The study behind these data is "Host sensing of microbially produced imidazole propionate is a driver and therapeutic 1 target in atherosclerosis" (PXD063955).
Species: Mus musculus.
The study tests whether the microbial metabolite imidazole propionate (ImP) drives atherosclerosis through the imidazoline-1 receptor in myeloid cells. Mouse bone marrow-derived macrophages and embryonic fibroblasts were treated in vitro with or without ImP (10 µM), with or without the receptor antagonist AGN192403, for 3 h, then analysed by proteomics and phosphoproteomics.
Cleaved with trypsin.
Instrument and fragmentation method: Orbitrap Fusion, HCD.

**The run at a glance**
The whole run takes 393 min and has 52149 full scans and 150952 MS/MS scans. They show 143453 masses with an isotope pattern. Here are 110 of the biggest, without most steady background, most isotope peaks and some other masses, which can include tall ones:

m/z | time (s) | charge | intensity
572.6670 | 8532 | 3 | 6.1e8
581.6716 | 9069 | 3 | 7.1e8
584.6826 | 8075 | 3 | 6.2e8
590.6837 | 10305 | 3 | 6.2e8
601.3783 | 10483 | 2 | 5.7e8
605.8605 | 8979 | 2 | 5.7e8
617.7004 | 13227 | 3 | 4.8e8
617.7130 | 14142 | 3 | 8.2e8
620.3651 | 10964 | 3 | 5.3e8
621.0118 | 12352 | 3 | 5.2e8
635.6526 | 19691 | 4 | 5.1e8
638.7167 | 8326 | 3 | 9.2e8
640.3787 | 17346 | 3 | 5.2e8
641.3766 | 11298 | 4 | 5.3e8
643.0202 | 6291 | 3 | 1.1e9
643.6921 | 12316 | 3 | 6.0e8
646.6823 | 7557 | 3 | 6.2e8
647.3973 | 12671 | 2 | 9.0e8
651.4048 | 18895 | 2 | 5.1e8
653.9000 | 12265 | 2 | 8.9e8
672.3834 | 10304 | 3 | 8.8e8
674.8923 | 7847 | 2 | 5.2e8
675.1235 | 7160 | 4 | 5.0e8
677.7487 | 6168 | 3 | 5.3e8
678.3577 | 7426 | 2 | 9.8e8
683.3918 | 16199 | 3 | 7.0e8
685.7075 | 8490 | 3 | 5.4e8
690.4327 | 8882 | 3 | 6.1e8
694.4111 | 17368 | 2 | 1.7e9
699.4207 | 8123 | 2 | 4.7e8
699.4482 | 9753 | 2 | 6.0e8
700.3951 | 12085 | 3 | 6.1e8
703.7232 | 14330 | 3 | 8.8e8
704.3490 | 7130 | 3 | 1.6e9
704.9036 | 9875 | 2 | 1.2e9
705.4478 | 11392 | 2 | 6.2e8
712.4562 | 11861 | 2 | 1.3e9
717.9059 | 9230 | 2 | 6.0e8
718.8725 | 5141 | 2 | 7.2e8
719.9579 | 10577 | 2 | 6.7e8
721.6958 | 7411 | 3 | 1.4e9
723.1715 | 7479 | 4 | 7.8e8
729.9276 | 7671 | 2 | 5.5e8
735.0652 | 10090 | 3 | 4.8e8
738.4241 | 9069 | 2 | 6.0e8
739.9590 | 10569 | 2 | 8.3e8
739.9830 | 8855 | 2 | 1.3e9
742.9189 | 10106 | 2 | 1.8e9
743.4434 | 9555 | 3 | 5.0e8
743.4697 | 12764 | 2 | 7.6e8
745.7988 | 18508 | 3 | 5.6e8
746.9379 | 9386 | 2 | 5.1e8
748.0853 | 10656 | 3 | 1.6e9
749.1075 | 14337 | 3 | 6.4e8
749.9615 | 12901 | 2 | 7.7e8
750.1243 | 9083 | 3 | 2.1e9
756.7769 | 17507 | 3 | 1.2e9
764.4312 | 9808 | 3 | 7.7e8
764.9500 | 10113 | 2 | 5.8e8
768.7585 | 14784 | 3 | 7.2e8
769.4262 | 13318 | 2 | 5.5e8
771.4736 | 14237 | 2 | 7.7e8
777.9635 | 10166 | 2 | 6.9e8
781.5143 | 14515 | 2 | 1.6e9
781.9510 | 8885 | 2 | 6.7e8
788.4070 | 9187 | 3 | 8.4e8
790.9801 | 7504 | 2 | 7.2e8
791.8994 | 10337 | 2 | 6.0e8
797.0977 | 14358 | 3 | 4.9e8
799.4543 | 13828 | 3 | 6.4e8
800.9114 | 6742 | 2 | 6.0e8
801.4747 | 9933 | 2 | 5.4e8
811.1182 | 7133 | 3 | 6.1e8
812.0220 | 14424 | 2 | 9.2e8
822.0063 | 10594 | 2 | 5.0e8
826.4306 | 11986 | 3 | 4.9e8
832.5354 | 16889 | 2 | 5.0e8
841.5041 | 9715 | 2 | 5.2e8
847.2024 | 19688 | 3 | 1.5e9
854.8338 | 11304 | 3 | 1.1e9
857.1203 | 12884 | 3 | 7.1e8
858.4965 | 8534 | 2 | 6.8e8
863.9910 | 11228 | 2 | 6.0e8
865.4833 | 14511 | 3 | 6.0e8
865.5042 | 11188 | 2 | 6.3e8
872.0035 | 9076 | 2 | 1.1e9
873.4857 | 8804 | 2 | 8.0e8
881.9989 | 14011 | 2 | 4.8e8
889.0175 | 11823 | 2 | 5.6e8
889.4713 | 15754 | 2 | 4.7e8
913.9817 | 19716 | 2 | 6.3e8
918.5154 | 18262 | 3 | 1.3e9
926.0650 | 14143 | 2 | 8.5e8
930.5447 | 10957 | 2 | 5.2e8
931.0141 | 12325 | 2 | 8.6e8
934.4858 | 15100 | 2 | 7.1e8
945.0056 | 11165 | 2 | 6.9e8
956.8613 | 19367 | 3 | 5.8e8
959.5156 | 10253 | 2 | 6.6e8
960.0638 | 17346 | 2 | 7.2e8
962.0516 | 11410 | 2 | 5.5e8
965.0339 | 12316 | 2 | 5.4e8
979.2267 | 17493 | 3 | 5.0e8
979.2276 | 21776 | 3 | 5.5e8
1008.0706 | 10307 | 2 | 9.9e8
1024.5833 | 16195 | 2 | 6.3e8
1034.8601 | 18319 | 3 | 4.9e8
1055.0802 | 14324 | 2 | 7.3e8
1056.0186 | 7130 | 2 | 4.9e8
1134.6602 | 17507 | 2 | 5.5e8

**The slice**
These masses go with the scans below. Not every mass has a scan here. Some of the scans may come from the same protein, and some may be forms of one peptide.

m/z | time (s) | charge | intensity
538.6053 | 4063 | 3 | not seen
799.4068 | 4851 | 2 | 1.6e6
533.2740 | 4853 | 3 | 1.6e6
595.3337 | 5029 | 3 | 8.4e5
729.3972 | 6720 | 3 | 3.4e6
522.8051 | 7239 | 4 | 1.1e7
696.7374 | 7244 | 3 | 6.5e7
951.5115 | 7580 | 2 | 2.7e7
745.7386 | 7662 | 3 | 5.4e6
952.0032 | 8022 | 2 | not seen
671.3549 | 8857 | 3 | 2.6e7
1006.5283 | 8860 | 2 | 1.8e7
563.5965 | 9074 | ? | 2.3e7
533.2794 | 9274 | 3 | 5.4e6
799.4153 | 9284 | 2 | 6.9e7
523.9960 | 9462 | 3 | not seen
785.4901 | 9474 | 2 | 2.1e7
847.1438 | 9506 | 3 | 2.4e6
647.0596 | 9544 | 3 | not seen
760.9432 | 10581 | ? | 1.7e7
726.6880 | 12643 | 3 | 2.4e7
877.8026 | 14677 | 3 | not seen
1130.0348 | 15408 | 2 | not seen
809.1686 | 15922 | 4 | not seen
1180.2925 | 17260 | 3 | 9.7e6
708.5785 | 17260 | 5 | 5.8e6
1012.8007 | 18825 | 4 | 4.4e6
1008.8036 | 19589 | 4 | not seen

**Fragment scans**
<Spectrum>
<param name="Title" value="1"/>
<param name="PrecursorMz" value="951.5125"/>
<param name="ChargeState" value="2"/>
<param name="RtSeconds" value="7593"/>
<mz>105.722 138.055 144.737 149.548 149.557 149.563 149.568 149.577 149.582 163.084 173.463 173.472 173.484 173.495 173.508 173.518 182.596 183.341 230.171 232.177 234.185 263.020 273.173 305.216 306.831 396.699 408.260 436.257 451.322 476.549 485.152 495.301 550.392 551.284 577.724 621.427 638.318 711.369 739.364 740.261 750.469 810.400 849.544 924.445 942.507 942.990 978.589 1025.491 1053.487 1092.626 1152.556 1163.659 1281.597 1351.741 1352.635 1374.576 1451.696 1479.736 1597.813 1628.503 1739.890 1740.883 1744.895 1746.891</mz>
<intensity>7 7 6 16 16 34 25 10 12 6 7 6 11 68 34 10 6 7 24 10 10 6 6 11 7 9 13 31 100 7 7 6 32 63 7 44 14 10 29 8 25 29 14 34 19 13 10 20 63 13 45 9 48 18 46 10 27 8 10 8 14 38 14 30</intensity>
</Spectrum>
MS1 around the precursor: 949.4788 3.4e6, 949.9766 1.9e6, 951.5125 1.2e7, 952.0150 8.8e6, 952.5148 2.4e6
Match: (tmtpro)-MDSTANEVEAVK(tmtpro), probability 99%
Source protein: Protein disulfide-isomerase (P4hb, P09103)
What each peak is: 305.22 whole tag; 408.26 a1; 436.26 b1; 451.32 y1; 550.39 y2; 551.28 b2; 621.43 y3; 638.32 b3; 711.37 a4; 739.36 b4; 750.47 y4; 810.40 b5; 849.54 y5; 924.45 b6; 942.51 p-18^2; 978.59 y6; 1025.49 a7; 1053.49 b7; 1092.63 y7; 1152.56 b8; 1163.66 y8; 1281.60 b9; 1351.74 y10; 1352.64 b10; 1451.70 b11

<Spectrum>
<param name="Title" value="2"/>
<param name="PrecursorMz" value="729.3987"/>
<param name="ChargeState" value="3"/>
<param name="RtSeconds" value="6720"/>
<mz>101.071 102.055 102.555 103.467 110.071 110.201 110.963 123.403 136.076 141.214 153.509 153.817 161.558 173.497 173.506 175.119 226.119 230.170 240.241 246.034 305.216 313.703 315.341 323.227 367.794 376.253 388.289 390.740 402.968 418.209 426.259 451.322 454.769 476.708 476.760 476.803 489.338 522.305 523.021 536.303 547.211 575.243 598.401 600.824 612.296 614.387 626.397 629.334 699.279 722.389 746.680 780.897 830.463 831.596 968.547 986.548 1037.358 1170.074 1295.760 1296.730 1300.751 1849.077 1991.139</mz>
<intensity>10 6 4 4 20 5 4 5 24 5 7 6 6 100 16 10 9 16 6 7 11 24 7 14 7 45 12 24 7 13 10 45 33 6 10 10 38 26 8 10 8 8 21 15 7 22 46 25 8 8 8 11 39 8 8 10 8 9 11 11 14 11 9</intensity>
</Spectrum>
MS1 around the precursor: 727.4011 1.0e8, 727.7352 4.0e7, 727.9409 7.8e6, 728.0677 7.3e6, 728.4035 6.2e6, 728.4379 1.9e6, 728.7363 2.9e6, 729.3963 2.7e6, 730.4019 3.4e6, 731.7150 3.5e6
Match: (tmtpro)-AIHPGAGYEGVSEYK(tmtpro), probability 99%
Source protein: Dedicator of cytokinesis protein 5 (Dock5, B2RY04)
What each peak is: 102.06 immonium E; 110.07 immonium H; 136.08 immonium Y; 226.12 internal PGA; 305.22 whole tag; 313.70 b3^2; 376.25 b1; 390.74 b5^2; 426.26 b6^2; 451.32 y1; 454.77 b7^2; 489.34 b2; 536.30 b8^2; 598.40 a3; 600.82 b9^2; 614.39 y2; 626.40 b3; 629.33 b10^2; 722.39 b12^2; 780.90 y12^2; 830.46 y4; 968.55 y6-18; 986.55 y6

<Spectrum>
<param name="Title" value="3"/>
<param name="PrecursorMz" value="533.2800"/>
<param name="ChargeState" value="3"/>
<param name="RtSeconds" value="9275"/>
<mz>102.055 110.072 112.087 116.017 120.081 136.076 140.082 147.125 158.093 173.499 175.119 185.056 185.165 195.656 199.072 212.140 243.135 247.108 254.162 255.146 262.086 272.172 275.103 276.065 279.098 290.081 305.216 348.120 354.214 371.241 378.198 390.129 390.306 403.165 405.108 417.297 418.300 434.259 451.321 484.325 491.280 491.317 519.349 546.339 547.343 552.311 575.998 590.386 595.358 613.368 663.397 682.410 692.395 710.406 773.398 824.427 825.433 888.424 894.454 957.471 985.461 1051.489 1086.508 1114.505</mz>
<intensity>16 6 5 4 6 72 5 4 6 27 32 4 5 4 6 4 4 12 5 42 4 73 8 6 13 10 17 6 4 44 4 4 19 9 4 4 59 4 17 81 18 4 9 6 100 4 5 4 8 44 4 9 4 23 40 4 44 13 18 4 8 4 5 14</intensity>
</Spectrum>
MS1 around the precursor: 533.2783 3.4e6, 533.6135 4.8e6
Match: (tmtpro)-IEYDC(cam)ELVPR, probability 99%
Source protein: Protein RCC2 (Rcc2, Q8BK67)
What each peak is: 102.06 immonium E; 112.09 immonium R-17; 136.08 immonium Y; 158.09 y1-17; 175.12 y1; 243.14 internal EL; 254.16 y2-18; 255.15 y2-17; 262.09 internal C(cam)E-28; 272.17 y2; 276.07 internal DC(cam); 279.10 internal YD; 290.08 internal C(cam)E; 305.22 whole tag; 354.21 y3-17; 371.24 y3; 378.20 y6-18^2; 390.31 a1; 403.17 internal C(cam)EL; 405.11 internal DC(cam)E; 418.30 b1; 484.33 y4; 519.35 a2; 547.34 b2; 595.36 y5-18; 613.37 y5; 682.41 a3; 692.40 b3-18; 710.41 b3; 773.40 y6; 825.43 b4; 888.42 y7; 957.47 a5; 985.46 b5; 1051.49 y8; 1086.51 a6; 1114.51 b6

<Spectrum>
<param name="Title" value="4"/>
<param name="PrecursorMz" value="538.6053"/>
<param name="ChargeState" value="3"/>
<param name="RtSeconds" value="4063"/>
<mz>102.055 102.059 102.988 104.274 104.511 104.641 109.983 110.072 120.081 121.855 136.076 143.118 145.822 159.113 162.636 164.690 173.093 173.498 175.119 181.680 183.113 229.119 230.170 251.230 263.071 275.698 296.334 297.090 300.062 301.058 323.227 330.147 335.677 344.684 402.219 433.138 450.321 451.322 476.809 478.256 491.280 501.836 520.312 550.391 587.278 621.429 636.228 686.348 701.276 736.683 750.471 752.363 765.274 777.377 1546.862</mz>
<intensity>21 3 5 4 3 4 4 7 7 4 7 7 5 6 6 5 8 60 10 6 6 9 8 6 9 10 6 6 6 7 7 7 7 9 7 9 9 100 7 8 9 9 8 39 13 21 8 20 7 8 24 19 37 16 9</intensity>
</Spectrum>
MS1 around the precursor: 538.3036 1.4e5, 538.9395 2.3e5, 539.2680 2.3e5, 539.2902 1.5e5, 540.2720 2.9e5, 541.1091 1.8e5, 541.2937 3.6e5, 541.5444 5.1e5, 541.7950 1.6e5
Compared with scan 1, the neutral mass is about 288.22 Da lighter. Recurring here: scan 1's y1, y2, y3 and y4. Moved by the same mass: scan 1's b2 to 263.07, b6 to 636.23, b7 to 765.27.
Match: M(ox)DSTANEVEAVK(tmtpro), probability 99%
Source protein: Protein disulfide-isomerase (P4hb, P09103)
What each peak is: 102.06 immonium E; 263.07 b2; 275.70 y2^2; 433.14 b4-18; 451.32 y1; 550.39 y2; 621.43 y3; 636.23 b6; 701.28 b7-64; 750.47 y4; 765.27 b7

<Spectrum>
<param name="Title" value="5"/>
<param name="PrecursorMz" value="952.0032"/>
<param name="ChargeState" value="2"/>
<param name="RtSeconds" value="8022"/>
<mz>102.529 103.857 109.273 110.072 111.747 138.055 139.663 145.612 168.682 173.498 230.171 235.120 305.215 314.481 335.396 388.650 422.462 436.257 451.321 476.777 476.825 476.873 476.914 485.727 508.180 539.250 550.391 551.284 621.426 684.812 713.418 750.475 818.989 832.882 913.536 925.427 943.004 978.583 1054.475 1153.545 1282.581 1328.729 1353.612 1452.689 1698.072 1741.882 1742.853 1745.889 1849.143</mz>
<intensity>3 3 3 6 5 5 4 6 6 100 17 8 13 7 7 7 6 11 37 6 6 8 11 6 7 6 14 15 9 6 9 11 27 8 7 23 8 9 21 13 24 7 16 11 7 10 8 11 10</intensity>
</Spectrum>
Against scan 1, this peptide measures about 0.98 Da heavier. Shared peaks include scan 1's b1, b2, y1, y2, y3, y4 and y6. Moved by the same mass: scan 1's b6 to 925.43, b7 to 1054.48, b8 to 1153.55, b9 to 1282.58, b10 to 1353.61.
Match: (tmtpro)-MDSTAN(deam)EVEAVK(tmtpro), probability 98%
Source protein: Protein disulfide-isomerase (P4hb, P09103)
What each peak is: 305.22 whole tag; 436.26 b1; 451.32 y1; 550.39 y2; 551.28 b2; 621.43 y3; 750.48 y4; 925.43 b6; 943.00 p-18^2; 978.58 y6; 1054.48 b7; 1153.55 b8; 1282.58 b9; 1353.61 b10; 1452.69 b11

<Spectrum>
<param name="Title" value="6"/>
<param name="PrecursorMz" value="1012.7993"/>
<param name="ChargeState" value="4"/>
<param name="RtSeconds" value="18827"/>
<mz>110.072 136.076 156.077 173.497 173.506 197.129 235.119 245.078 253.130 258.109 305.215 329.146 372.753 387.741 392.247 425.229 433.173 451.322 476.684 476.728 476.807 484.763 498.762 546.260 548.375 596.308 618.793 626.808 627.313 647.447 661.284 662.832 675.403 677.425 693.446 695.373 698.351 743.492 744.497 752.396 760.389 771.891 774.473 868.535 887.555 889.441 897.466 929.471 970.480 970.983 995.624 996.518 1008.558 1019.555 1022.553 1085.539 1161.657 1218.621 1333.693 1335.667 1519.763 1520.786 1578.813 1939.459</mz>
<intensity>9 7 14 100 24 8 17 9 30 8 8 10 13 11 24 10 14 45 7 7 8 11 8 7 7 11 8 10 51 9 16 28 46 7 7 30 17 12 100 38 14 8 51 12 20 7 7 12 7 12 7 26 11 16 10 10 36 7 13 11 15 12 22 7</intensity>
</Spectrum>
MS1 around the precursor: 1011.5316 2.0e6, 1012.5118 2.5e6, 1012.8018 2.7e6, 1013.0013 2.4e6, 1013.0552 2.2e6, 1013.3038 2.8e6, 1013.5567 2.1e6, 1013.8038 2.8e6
Match: (tmtpro)-GSM(ox)VGPFQEAAFALPVSGMDK(tmtpro)PVFTDPPVK(tmtpro), probability 90%
Source protein: Peptidyl-prolyl cis-trans isomerase NIMA-interacting 4 (Pin4, Q9CWW6)
What each peak is: 305.22 whole tag; 329.15 internal QEA; 372.75 y4^2; 451.32 y1; 596.31 b3; 647.45 y3; 695.37 b4; 744.50 y4; 752.40 b5; 868.54 y10^2; 996.52 b7; 1008.56 p-17^4; 1161.66 y16^2

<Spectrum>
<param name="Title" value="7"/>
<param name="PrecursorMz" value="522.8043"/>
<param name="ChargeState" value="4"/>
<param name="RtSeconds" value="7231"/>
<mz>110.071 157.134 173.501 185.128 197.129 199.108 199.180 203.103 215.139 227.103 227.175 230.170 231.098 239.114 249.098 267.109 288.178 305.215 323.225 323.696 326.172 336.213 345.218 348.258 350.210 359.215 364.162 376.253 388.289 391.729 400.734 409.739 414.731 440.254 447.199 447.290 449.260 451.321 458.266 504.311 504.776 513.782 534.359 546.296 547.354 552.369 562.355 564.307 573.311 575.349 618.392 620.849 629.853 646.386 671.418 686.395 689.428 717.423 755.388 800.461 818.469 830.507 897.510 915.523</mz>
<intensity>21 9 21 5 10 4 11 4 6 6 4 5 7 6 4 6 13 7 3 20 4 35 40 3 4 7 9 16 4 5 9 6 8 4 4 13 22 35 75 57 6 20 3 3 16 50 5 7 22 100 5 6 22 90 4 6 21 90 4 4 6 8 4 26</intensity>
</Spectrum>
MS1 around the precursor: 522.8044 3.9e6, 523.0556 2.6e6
Match: (tmtpro)-AAGAAAIITEPEHTK(tmtpro), probability 99%
Source protein: Protein RCC2 (Rcc2, Q8BK67)
What each peak is: 110.07 immonium H; 157.13 internal AI-28; 185.13 internal AI; 197.13 internal IT-18; 199.11 internal EP-28; 199.18 internal II-28; 203.10 internal TE-28; 215.14 internal IT; 227.10 internal EP; 227.18 internal II; 231.10 internal TE; 239.11 internal HT; 249.10 internal EH-18; 267.11 internal EH; 305.22 whole tag; 336.21 y3-18^2; 345.22 y3^2; 348.26 a1; 364.16 internal PEH; 376.25 b1; 400.73 y4-18^2; 409.74 y4^2; 447.29 b2; 449.26 y5-18^2; 451.32 y1; 458.27 y5^2; 504.31 b3; 513.78 y6-18^2; 534.36 y2-18; 547.35 a4; 552.37 y2; 564.31 y7-18^2; 573.31 y7^2; 575.35 b4; 618.39 a5; 620.85 y8-18^2; 629.85 y8^2; 646.39 b5; 671.42 y3-18; 686.40 y9^2; 689.43 y3; 717.42 b6; 800.46 y4-18; 818.47 y4; 830.51 b7; 897.51 y5-18; 915.52 y5

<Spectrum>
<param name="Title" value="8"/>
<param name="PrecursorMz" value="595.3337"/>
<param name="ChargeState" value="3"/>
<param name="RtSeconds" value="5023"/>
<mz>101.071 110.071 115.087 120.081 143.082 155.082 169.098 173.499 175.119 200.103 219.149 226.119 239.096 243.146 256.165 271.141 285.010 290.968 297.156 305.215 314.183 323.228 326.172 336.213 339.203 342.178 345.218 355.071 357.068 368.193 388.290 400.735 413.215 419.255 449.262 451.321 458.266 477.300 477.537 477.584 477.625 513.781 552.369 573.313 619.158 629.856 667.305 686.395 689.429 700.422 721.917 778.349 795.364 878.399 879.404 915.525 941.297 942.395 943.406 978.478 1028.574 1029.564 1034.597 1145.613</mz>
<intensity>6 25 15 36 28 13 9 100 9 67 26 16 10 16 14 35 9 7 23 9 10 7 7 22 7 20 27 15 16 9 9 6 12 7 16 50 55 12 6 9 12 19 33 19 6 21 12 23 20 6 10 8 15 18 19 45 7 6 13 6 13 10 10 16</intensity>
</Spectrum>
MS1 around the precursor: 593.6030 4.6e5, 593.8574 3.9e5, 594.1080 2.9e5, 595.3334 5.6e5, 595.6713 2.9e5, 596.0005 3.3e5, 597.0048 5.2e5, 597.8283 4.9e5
Against scan 7, this peptide measures about 304.21 Da lighter. The peaks in common include scan 7's y2, y3, y3^2, y5, y5^2, y7^2, y8^2 and y9^2. Shifted by that mass: that scan's b2 to 143.08, b3 to 200.10, b4 to 271.14, b5 to 342.18, b6 to 413.22.
Match: AAGAAAIITEPEHTK(tmtpro), probability 99%
Source protein: Protein RCC2 (Rcc2, Q8BK67)
What each peak is: 110.07 immonium H; 115.09 a2; 143.08 b2; 200.10 b3; 243.15 a4; 256.17 internal AAI; 271.14 b4; 305.22 whole tag; 314.18 a5; 336.21 y3-18^2; 342.18 b5; 345.22 y3^2; 400.74 y4-18^2; 413.22 b6; 449.26 y5-18^2; 451.32 y1; 458.27 y5^2; 513.78 y6-18^2; 552.37 y2; 573.31 y7^2; 629.86 y8^2; 686.40 y9^2; 689.43 y3; 721.92 y10^2; 915.53 y5; 1145.61 y7

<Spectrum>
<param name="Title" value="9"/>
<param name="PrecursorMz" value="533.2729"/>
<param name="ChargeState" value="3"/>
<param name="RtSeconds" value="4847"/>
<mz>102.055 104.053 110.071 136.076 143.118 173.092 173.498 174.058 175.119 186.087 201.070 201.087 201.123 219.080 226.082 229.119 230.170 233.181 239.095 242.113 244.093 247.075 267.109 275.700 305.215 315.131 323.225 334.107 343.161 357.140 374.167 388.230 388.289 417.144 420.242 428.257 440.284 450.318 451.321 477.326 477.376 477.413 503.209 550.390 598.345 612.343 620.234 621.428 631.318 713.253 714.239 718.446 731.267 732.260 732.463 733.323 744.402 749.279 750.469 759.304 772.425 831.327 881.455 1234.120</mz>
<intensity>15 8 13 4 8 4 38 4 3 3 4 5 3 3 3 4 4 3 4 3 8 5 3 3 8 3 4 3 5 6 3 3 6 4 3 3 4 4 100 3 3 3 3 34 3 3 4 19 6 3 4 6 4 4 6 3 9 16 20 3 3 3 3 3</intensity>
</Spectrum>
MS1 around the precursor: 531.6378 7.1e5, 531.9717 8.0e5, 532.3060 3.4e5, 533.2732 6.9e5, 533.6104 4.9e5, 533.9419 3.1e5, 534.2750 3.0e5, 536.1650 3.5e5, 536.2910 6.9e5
Against scan 1, this peptide measures about 304.21 Da lighter. Shared peaks include scan 1's y1, y2, y3 and y4. Shifted by that mass: that scan's b2 to 247.08, b3 to 334.11, b6 to 620.23, b7 to 749.28.
Match: MDSTANEVEAVK(tmtpro), probability 99%
Source protein: Protein disulfide-isomerase (P4hb, P09103)
What each peak is: 102.06 immonium E; 104.05 immonium M; 173.09 internal TA; 186.09 internal AN; 201.09 internal EA; 201.12 internal EV-28; 219.08 a2; 226.08 internal NE-18; 229.12 internal EV; 244.09 internal NE; 247.08 b2; 275.70 y2^2; 305.22 whole tag; 315.13 internal ANE; 334.11 b3; 343.16 internal NEV; 374.17 internal STAN; 417.14 b4-18; 451.32 y1; 550.39 y2; 620.23 b6; 621.43 y3; 731.27 b7-18; 732.26 b7-17; 732.46 y4-18; 749.28 b7; 750.47 y4; 831.33 b8-17

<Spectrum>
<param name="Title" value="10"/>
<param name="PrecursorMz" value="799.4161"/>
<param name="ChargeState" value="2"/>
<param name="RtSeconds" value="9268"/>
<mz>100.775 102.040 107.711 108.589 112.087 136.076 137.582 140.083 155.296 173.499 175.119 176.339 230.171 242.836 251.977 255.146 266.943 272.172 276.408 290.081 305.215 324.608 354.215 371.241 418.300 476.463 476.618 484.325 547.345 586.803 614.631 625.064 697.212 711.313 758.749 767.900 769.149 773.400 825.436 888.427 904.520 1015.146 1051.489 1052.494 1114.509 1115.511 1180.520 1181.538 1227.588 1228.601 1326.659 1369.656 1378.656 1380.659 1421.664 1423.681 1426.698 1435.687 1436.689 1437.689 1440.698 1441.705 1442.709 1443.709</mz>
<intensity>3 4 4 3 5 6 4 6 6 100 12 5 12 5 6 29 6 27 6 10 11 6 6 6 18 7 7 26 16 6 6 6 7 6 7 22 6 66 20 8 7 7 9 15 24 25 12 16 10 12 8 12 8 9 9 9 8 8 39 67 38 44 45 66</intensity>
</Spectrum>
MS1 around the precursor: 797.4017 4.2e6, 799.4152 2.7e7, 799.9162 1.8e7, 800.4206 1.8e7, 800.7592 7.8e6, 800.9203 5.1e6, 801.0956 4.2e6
The same neutral mass as scan 3, at another charge and at about the same time. Shared peaks include scan 3's b6, y1, y2, y3, y4, y6, y7 and y8.
Match: (tmtpro)-IEYDC(cam)ELVPR, probability 99%
Source protein: Protein RCC2 (Rcc2, Q8BK67)
What each peak is: 112.09 immonium R-17; 136.08 immonium Y; 175.12 y1; 255.15 y2-17; 272.17 y2; 305.22 whole tag; 354.22 y3-17; 371.24 y3; 418.30 b1; 484.33 y4; 547.35 b2; 773.40 y6; 825.44 b4; 888.43 y7; 1051.49 y8; 1114.51 b6; 1115.51 b6 iso1; 1227.59 b7; 1228.60 b7 iso1; 1326.66 b8

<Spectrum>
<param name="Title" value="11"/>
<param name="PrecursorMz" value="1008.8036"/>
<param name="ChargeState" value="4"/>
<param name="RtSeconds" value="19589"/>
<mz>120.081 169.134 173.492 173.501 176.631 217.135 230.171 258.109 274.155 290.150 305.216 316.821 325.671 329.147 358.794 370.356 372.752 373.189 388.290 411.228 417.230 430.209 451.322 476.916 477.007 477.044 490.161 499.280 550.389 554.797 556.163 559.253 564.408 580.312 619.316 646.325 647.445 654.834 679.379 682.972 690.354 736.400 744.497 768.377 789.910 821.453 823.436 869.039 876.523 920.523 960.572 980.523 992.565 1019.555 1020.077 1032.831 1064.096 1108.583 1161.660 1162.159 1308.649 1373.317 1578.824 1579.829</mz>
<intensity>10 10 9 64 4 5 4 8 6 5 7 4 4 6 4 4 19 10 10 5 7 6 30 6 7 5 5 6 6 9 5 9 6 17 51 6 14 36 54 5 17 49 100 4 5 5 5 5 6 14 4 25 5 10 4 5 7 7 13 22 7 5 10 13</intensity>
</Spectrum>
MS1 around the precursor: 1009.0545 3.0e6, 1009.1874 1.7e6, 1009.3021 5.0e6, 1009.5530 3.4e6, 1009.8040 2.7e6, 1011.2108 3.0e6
Compared with scan 6, this peptide measures about 15.98 Da lighter. Recurring here: that scan's y1, y3, y4, y4^2 and y16^2. Moved by the same mass: scan 6's b3 to 580.31, b4 to 679.38, b5 to 736.40, b7 to 980.52.
Match: (tmtpro)-GSMVGPFQEAAFALPVSGMDK(tmtpro)PVFTDPPVK(tmtpro), probability 90%
Source protein: Peptidyl-prolyl cis-trans isomerase NIMA-interacting 4 (Pin4, Q9CWW6)
What each peak is: 120.08 immonium F; 258.11 internal QE; 290.15 internal AAF; 305.22 whole tag; 329.15 internal QEA; 372.75 y4^2; 373.19 internal PFQ; 430.21 internal GPFQ; 451.32 y1; 550.39 y2; 580.31 b3; 647.45 y3; 679.38 b4; 736.40 b5; 744.50 y4; 960.57 y6; 980.52 b7; 1020.08 y13^2; 1108.58 b8; 1161.66 y16^2; 1162.16 y16^2 iso1; 1578.82 b25-17^2

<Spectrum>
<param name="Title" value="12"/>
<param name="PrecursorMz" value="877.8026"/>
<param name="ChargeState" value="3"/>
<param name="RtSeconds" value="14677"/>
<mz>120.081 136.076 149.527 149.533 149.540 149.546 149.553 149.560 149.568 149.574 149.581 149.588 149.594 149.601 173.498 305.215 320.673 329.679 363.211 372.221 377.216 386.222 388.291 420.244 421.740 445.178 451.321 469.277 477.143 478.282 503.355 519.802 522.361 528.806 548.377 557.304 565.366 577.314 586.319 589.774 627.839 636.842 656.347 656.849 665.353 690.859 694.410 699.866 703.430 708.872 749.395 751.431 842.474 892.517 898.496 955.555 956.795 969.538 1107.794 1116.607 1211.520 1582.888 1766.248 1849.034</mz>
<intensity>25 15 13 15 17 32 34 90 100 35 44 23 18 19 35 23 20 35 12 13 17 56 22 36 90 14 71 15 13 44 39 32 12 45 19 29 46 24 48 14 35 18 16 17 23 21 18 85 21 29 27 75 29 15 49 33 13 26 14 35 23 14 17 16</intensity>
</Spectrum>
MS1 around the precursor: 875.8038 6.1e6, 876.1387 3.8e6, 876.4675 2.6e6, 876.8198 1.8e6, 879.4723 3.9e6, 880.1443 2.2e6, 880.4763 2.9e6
Match: (tmtpro)-N(deam)HTLALTDTGSVFAFGENK(tmtpro), probability 99%
Source protein: Protein RCC2 (Rcc2, Q8BK67)
What each peak is: 120.08 immonium F; 305.22 whole tag; 320.67 b3-18^2; 329.68 b3^2; 377.22 b4-18^2; 386.22 b4^2; 420.24 b1; 421.74 b5^2; 451.32 y1; 469.28 b6-18^2; 478.28 b6^2; 519.80 b7-18^2; 528.81 b7^2; 557.30 b2; 565.37 y2; 577.31 b8-18^2; 586.32 b8^2; 627.84 b9-18^2; 636.84 b9^2; 656.35 b10-18^2; 656.85 b10-18^2 iso1; 665.35 b10^2; 694.41 y3; 699.87 b11-18^2; 708.87 b11^2; 749.40 b12-18^2; 751.43 y4; 842.47 b5; 898.50 y5; 955.56 b6; 969.54 y6; 1116.61 y7

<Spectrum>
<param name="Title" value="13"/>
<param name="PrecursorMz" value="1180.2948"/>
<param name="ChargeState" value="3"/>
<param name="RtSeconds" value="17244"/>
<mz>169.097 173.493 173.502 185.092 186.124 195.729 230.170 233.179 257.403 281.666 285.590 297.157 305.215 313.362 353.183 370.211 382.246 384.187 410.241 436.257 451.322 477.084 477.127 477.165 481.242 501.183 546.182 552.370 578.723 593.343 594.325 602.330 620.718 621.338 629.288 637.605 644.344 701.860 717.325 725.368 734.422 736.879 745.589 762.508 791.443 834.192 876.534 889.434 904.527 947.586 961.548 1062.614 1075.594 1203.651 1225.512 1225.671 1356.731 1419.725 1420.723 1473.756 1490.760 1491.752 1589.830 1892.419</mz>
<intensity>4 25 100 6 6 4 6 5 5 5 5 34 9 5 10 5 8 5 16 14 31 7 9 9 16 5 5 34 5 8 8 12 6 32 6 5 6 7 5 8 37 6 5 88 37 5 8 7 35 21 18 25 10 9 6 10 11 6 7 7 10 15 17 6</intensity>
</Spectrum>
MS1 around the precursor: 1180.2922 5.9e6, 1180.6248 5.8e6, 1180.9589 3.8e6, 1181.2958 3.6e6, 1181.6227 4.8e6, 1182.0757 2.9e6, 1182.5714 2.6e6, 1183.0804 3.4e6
Match: (tmtpro)-MGQLGLGNQTDAVPSPAQIMYN(deam)GQPITK(tmtpro), probability 99%
Source protein: Protein RCC2 (Rcc2, Q8BK67)
What each peak is: 169.10 internal PA; 185.09 internal PS; 297.16 internal PAQ; 305.22 whole tag; 353.18 internal PSPA; 384.19 internal SPAQ; 410.24 internal PAQI; 436.26 b1; 451.32 y1; 481.24 internal PSPAQ; 552.37 y2; 593.34 a3; 594.33 internal PSPAQI; 621.34 b3; 734.42 b4; 762.51 y4; 791.44 b5; 876.53 a6; 904.53 b6; 947.59 y6; 961.55 b7; 1062.61 y7; 1075.59 b8; 1203.65 b9; 1225.67 y8; 1356.73 y9; 1419.73 b11; 1420.72 b11 iso1; 1490.76 b12; 1491.75 b12 iso1; 1589.83 b13

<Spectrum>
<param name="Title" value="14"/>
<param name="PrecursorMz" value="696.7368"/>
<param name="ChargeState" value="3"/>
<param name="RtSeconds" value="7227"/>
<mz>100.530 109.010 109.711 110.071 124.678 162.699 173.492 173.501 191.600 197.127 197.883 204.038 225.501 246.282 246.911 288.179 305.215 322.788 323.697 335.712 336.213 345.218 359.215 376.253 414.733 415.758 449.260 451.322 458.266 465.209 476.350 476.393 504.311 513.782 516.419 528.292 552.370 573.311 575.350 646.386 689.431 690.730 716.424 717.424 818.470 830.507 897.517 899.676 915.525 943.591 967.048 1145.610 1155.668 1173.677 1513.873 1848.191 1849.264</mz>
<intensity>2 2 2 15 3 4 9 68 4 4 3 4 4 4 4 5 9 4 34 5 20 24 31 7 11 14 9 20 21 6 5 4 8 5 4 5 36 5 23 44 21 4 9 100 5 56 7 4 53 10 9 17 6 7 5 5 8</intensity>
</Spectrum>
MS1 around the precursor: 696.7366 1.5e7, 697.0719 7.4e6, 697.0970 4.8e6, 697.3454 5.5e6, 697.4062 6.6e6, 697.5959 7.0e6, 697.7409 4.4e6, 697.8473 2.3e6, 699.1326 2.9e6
Same neutral mass as scan 7, in a different charge state and at about the same time. Recurring here: scan 7's y1, y2, y3, y3^2, y4, y5, y5^2 and y7^2.
Match: (tmtpro)-AAGAAAIITEPEHTK(tmtpro), probability 99%
Source protein: Protein RCC2 (Rcc2, Q8BK67)
What each peak is: 110.07 immonium H; 305.22 whole tag; 336.21 y3-18^2; 345.22 y3^2; 376.25 b1; 449.26 y5-18^2; 451.32 y1; 458.27 y5^2; 465.21 internal PEHT; 504.31 b3; 513.78 y6-18^2; 552.37 y2; 573.31 y7^2; 575.35 b4; 646.39 b5; 689.43 y3; 690.73 p-18^3; 717.42 b6; 818.47 y4; 830.51 b7; 897.52 y5-18; 915.53 y5; 943.59 b8; 1145.61 y7; 1155.67 b10-18; 1173.68 b10

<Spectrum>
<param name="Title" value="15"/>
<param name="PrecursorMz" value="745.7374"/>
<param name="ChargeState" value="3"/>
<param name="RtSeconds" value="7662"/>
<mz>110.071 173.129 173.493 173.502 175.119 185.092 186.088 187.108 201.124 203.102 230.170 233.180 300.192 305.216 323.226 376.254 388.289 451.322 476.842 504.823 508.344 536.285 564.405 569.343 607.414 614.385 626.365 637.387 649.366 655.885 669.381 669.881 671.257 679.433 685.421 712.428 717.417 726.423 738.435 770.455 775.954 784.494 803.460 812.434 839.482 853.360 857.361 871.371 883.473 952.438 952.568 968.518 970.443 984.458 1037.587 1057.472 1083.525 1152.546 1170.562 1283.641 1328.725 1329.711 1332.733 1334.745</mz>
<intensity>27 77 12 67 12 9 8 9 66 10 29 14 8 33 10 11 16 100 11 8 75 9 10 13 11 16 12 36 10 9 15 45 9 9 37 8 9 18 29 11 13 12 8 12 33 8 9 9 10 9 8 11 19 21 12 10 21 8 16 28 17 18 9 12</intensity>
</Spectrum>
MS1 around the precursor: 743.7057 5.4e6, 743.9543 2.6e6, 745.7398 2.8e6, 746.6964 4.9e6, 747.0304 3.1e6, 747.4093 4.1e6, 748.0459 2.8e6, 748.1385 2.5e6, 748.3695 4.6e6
Match: TVVSGSC(cam)AAHSLLITTEGK(tmtpro), probability 99%
Source protein: Protein RCC2 (Rcc2, Q8BK67)
What each peak is: 110.07 immonium H; 173.13 a2; 185.09 internal TT-18; 187.11 internal VS; 201.12 b2; 203.10 internal TT; 300.19 b3; 305.22 whole tag; 451.32 y1; 508.34 y2; 637.39 y3; 738.44 y4; 839.48 y5; 952.44 b10-18; 952.57 y6; 968.52 y16^2; 970.44 b10; 1057.47 b11; 1152.55 b12-18; 1170.56 b12; 1283.64 b13

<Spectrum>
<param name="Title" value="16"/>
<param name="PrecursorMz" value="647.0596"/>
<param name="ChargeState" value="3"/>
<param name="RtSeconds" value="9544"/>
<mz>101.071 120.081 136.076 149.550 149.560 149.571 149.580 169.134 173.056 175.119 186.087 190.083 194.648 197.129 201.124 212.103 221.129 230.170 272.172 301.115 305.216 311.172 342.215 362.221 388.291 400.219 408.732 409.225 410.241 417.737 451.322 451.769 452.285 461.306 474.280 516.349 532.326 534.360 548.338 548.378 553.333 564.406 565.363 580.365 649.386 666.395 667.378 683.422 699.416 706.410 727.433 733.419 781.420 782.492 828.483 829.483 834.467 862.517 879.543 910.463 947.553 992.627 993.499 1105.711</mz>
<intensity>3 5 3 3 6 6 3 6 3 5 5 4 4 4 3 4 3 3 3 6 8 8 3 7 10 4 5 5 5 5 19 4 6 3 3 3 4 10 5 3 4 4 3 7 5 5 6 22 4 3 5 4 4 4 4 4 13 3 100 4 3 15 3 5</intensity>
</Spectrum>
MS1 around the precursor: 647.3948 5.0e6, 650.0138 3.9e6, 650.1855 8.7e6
Match: TK(tmtpro)DGQILPVPNVVVR, probability 99%
Source protein: Protein RCC2 (Rcc2, Q8BK67)
What each peak is: 101.07 immonium Q; 169.13 internal PV-28; 173.06 internal DG; 175.12 y1; 186.09 internal GQ; 197.13 internal PV; 212.10 internal PN; 301.12 internal DGQ; 305.22 whole tag; 311.17 internal VPN; 342.22 y6^2; 408.73 b5-18^2; 409.23 b5-17^2; 410.24 internal VPNV; 417.74 b5^2; 452.29 internal QILP; 474.28 b6^2; 516.35 b2-18; 534.36 b2; 548.34 internal K(tmtpro)D; 649.39 b3; 666.40 y6-17; 683.42 y6; 706.41 b4; 733.42 internal K(tmtpro)DGQ; 782.49 y7; 834.47 b5; 862.52 y8-17; 879.54 y8; 947.55 b6; 992.63 y9; 1105.71 y10

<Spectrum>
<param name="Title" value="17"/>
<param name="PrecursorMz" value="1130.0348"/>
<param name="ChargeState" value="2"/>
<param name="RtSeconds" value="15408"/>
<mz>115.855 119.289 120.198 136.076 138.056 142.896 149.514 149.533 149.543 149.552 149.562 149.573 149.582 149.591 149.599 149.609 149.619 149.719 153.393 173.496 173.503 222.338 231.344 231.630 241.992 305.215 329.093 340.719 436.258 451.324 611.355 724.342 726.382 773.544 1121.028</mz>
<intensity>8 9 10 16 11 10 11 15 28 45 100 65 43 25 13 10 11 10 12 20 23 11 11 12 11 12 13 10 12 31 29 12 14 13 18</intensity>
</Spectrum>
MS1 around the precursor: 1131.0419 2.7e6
Match: (tmtpro)-MAC(cam)GAEFSMLMDC(cam)K(tmtpro), probability 90%
Source protein: Protein RCC2 (Rcc2, Q8BK67)
What each peak is: 305.22 whole tag; 436.26 b1; 451.32 y1; 611.36 y2; 726.38 y3; 1121.03 p-18^2

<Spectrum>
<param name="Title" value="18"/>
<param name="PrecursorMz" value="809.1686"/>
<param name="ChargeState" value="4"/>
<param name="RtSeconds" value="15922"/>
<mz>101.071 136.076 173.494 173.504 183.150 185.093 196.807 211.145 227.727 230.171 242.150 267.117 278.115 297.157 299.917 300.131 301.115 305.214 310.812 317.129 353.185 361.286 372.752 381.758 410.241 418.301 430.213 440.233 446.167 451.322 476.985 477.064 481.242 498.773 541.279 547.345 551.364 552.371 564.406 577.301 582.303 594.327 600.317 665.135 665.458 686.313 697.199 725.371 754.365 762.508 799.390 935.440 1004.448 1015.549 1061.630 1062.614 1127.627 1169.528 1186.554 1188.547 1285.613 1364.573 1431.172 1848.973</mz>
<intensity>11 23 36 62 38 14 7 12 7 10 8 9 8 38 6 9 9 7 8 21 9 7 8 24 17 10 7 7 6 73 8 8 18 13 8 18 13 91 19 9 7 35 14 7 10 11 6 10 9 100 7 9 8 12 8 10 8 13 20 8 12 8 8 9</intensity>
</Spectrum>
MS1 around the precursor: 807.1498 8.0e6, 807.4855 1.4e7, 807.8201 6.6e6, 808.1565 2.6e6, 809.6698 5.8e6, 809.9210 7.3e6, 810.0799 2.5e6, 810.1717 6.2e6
Relative to scan 13, this peptide measures about 305.22 Da lighter. Shared peaks include scan 13's y1, y2 and y4.
Match: MGQLGLGNQTDAVPSPAQIMYNGQPITK(tmtpro), probability 90%
Source protein: Protein RCC2 (Rcc2, Q8BK67)
What each peak is: 101.07 immonium Q; 136.08 immonium Y; 183.15 internal PI-28; 185.09 internal PS; 211.15 internal PI; 242.15 internal QL; 278.12 internal YN; 297.16 internal PAQ; 300.13 internal GNQ; 305.21 whole tag; 317.13 b3; 353.19 internal PSPA; 372.75 y4-18^2; 381.76 y4^2; 410.24 internal PAQI; 430.21 b4; 451.32 y1; 481.24 internal PSPAQ; 541.28 internal PAQIM; 552.37 y2; 582.30 b6-18; 594.33 internal PSPAQI; 600.32 b6; 665.46 y3; 754.37 b8-17; 762.51 y4; 1015.55 y16-18^2; 1061.63 y7; 1169.53 b12-17; 1186.55 b12; 1285.61 b13

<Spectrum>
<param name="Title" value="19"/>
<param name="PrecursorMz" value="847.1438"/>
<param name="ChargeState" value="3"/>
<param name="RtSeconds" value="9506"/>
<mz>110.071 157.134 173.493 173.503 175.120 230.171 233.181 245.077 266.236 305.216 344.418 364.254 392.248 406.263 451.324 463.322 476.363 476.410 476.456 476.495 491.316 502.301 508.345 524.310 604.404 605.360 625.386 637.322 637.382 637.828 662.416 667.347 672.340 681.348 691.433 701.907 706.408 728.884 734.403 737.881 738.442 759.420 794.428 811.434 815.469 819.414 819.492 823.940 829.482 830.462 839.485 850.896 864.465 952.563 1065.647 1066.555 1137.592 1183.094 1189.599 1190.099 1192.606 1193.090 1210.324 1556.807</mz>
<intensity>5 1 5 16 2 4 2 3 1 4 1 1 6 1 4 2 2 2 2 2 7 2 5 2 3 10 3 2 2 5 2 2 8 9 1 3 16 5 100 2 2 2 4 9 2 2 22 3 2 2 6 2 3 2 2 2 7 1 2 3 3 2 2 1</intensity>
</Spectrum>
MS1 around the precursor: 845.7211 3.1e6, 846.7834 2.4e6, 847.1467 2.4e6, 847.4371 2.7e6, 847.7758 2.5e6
Relative to scan 15, the neutral mass is about 304.22 Da heavier. Recurring here: scan 15's y1, y2, y3, y4, y5 and y6. Moved by the same mass: that scan's b3 to 604.40.
Match: (tmtpro)-TVVSGSC(cam)AAHSLLITTEGK(tmtpro), probability 99%
Source protein: Protein RCC2 (Rcc2, Q8BK67)
What each peak is: 110.07 immonium H; 305.22 whole tag; 406.26 b1; 451.32 y1; 491.32 y2-17; 508.35 y2; 604.40 b3; 637.38 y3; 637.83 b10^2; 672.34 b11-18^2; 681.35 b11^2; 691.43 b4; 701.91 y10^2; 728.88 b12-18^2; 737.88 b12^2; 738.44 y4; 794.43 b13^2; 839.49 y5; 952.56 y6; 1065.65 y7; 1066.56 b8; 1137.59 b9

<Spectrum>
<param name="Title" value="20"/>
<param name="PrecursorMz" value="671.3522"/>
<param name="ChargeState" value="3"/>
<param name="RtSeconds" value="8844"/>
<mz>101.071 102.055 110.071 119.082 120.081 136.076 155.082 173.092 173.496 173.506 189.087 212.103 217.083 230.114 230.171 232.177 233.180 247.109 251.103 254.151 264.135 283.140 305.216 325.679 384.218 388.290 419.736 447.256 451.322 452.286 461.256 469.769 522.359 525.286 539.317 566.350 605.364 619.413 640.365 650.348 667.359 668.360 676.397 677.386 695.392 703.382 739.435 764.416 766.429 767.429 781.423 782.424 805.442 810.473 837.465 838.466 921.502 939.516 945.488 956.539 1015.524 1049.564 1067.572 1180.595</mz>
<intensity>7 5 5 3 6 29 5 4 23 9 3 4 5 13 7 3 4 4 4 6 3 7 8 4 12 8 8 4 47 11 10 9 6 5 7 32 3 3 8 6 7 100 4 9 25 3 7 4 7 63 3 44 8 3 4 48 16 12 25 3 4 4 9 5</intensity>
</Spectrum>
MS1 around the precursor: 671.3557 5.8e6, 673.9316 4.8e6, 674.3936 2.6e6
Match: (tmtpro)-FSEVATQYSEDK(tmtpro), probability 99%
Source protein: Peptidyl-prolyl cis-trans isomerase NIMA-interacting 4 (Pin4, Q9CWW6)
What each peak is: 101.07 immonium Q; 102.06 immonium E; 120.08 immonium F; 136.08 immonium Y; 155.08 internal AT-18; 173.09 internal AT; 189.09 internal SE-28; 212.10 internal TQ-18; 217.08 internal SE; 230.11 internal TQ; 251.10 internal YS; 305.22 whole tag; 451.32 y1; 452.29 b1; 539.32 b2; 566.35 y2; 640.37 a3; 650.35 b3-18; 668.36 b3; 677.39 y3-18; 695.39 y3; 739.44 a4; 764.42 y4-18; 767.43 b4; 782.42 y4; 810.47 a5; 838.47 b5; 921.50 b6-18; 939.52 b6; 945.49 y5; 1049.56 b7-18; 1067.57 b7

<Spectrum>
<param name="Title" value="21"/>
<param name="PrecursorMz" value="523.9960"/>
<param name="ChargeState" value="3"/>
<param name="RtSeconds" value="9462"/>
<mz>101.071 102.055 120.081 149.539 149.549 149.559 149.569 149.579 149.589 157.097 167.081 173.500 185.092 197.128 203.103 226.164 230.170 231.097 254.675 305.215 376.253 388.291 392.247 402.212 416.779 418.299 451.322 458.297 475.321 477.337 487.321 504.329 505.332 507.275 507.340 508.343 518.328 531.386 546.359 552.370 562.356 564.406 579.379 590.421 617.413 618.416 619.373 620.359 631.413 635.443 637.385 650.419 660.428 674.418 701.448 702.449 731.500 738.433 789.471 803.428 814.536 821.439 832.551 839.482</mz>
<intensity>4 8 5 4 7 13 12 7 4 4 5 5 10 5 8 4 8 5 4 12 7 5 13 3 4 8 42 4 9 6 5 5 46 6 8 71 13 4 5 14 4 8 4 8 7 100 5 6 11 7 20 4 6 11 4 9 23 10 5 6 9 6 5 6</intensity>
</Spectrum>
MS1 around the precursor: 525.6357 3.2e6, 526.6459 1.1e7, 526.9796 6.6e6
Relative to scan 15, the neutral mass is about 665.22 Da lighter. Recurring here: that scan's y1, y2, y3, y4 and y5. Shifted by that mass: scan 15's b11 to 392.25 (b1 here), b12 to 505.33 (b2 here), b13 to 618.42 (b3 here).
Match: (tmtpro)-SLLITTEGK(tmtpro), probability 99%
Source protein: Protein RCC2 (Rcc2, Q8BK67)
What each peak is: 102.06 immonium E; 185.09 internal TT-18; 203.10 internal TT; 226.16 y1^2; 231.10 internal TE; 254.68 y2^2; 305.22 whole tag; 392.25 b1; 451.32 y1; 477.34 a2; 487.32 b2-18; 505.33 b2; 508.34 y2; 590.42 a3; 618.42 b3; 619.37 y3-18; 620.36 y3-17; 637.39 y3; 731.50 b4; 738.43 y4; 814.54 b5-18; 832.55 b5; 839.48 y5

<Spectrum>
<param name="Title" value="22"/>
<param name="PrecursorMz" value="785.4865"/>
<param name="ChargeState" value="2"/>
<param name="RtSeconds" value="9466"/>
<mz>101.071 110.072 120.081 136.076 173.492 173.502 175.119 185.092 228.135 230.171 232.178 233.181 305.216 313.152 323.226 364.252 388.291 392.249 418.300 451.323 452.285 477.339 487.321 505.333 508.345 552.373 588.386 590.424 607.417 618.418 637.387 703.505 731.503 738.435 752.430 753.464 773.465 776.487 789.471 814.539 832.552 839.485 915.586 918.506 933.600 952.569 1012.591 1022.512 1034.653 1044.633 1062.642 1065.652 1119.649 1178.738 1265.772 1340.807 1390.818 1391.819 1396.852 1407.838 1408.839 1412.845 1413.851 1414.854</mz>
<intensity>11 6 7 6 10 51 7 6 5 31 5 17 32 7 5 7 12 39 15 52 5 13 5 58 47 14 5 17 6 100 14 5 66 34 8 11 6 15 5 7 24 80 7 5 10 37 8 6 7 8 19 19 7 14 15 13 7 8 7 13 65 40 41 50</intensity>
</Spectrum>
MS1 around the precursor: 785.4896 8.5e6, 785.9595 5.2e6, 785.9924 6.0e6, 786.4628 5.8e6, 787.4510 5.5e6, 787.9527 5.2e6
Same neutral mass as scan 21, in a different charge state and at about the same time. Shared peaks include scan 21's b3, b4, b5, y1, y2, y3, y4 and y5.
Match: (tmtpro)-SLLITTEGK(tmtpro), probability 99%
Source protein: Protein RCC2 (Rcc2, Q8BK67)
What each peak is: 305.22 whole tag; 364.25 a1; 392.25 b1; 451.32 y1; 477.34 a2; 487.32 b2-18; 505.33 b2; 508.35 y2; 590.42 a3; 618.42 b3; 637.39 y3; 703.51 a4; 731.50 b4; 738.44 y4; 776.49 p-18^2; 814.54 b5-18; 832.55 b5; 839.49 y5; 915.59 b6-18; 933.60 b6; 952.57 y6; 1034.65 a7; 1044.63 b7-18; 1062.64 b7; 1065.65 y7; 1178.74 y8

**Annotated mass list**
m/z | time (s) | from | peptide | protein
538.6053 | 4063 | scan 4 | M(ox)DSTANEVEAVK(tmtpro) | P4hb
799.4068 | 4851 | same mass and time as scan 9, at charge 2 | MDSTANEVEAVK(tmtpro) | P4hb
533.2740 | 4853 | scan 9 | MDSTANEVEAVK(tmtpro) | P4hb
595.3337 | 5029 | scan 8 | AAGAAAIITEPEHTK(tmtpro) | Rcc2
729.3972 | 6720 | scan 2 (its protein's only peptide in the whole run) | (tmtpro)-AIHPGAGYEGVSEYK(tmtpro) | Dock5 (rests on one peptide)
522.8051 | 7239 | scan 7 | (tmtpro)-AAGAAAIITEPEHTK(tmtpro) | Rcc2
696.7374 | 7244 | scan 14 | (tmtpro)-AAGAAAIITEPEHTK(tmtpro) | Rcc2
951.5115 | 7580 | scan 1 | (tmtpro)-MDSTANEVEAVK(tmtpro) | P4hb
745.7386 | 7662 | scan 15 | TVVSGSC(cam)AAHSLLITTEGK(tmtpro) | Rcc2
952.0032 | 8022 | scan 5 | (tmtpro)-MDSTAN(deam)EVEAVK(tmtpro) | P4hb
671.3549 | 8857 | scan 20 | (tmtpro)-FSEVATQYSEDK(tmtpro) | Pin4
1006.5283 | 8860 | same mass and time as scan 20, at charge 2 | (tmtpro)-FSEVATQYSEDK(tmtpro) | Pin4
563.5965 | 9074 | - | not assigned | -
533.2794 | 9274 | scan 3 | (tmtpro)-IEYDC(cam)ELVPR | Rcc2
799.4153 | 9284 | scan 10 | (tmtpro)-IEYDC(cam)ELVPR | Rcc2
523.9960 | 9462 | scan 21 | (tmtpro)-SLLITTEGK(tmtpro) | Rcc2
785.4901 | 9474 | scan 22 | (tmtpro)-SLLITTEGK(tmtpro) | Rcc2
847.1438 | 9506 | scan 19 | (tmtpro)-TVVSGSC(cam)AAHSLLITTEGK(tmtpro) | Rcc2
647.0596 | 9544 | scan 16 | TK(tmtpro)DGQILPVPNVVVR | Rcc2
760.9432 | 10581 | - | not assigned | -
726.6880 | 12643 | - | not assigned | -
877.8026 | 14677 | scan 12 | (tmtpro)-N(deam)HTLALTDTGSVFAFGENK(tmtpro) | Rcc2
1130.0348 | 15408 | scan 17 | (tmtpro)-MAC(cam)GAEFSMLMDC(cam)K(tmtpro) | Rcc2
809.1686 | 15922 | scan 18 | MGQLGLGNQTDAVPSPAQIMYNGQPITK(tmtpro) | Rcc2
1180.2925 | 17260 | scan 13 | (tmtpro)-MGQLGLGNQTDAVPSPAQIMYN(deam)GQPITK(tmtpro) | Rcc2
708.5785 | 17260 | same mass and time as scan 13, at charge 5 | (tmtpro)-MGQLGLGNQTDAVPSPAQIMYN(deam)GQPITK(tmtpro) | Rcc2
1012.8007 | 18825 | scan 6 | (tmtpro)-GSM(ox)VGPFQEAAFALPVSGMDK(tmtpro)PVFTDPPVK(tmtpro) | Pin4
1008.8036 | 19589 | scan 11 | (tmtpro)-GSMVGPFQEAAFALPVSGMDK(tmtpro)PVFTDPPVK(tmtpro) | Pin4

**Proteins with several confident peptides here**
- Scans 3, 7, 8, 10, 12, 13, 14, 15, 16, 17, 18, 19, 21 and 22: 8 peptides of Protein RCC2 (Rcc2, Q8BK67). These scans cover residues 76-90, 150-168, 210-270, 299-308 and 317-331 of its 520 residues.
- Scans 6, 11 and 20: 2 peptides of Peptidyl-prolyl cis-trans isomerase NIMA-interacting 4 (Pin4, Q9CWW6). These scans cover residues 64-75 and 88-117 of its 131 residues.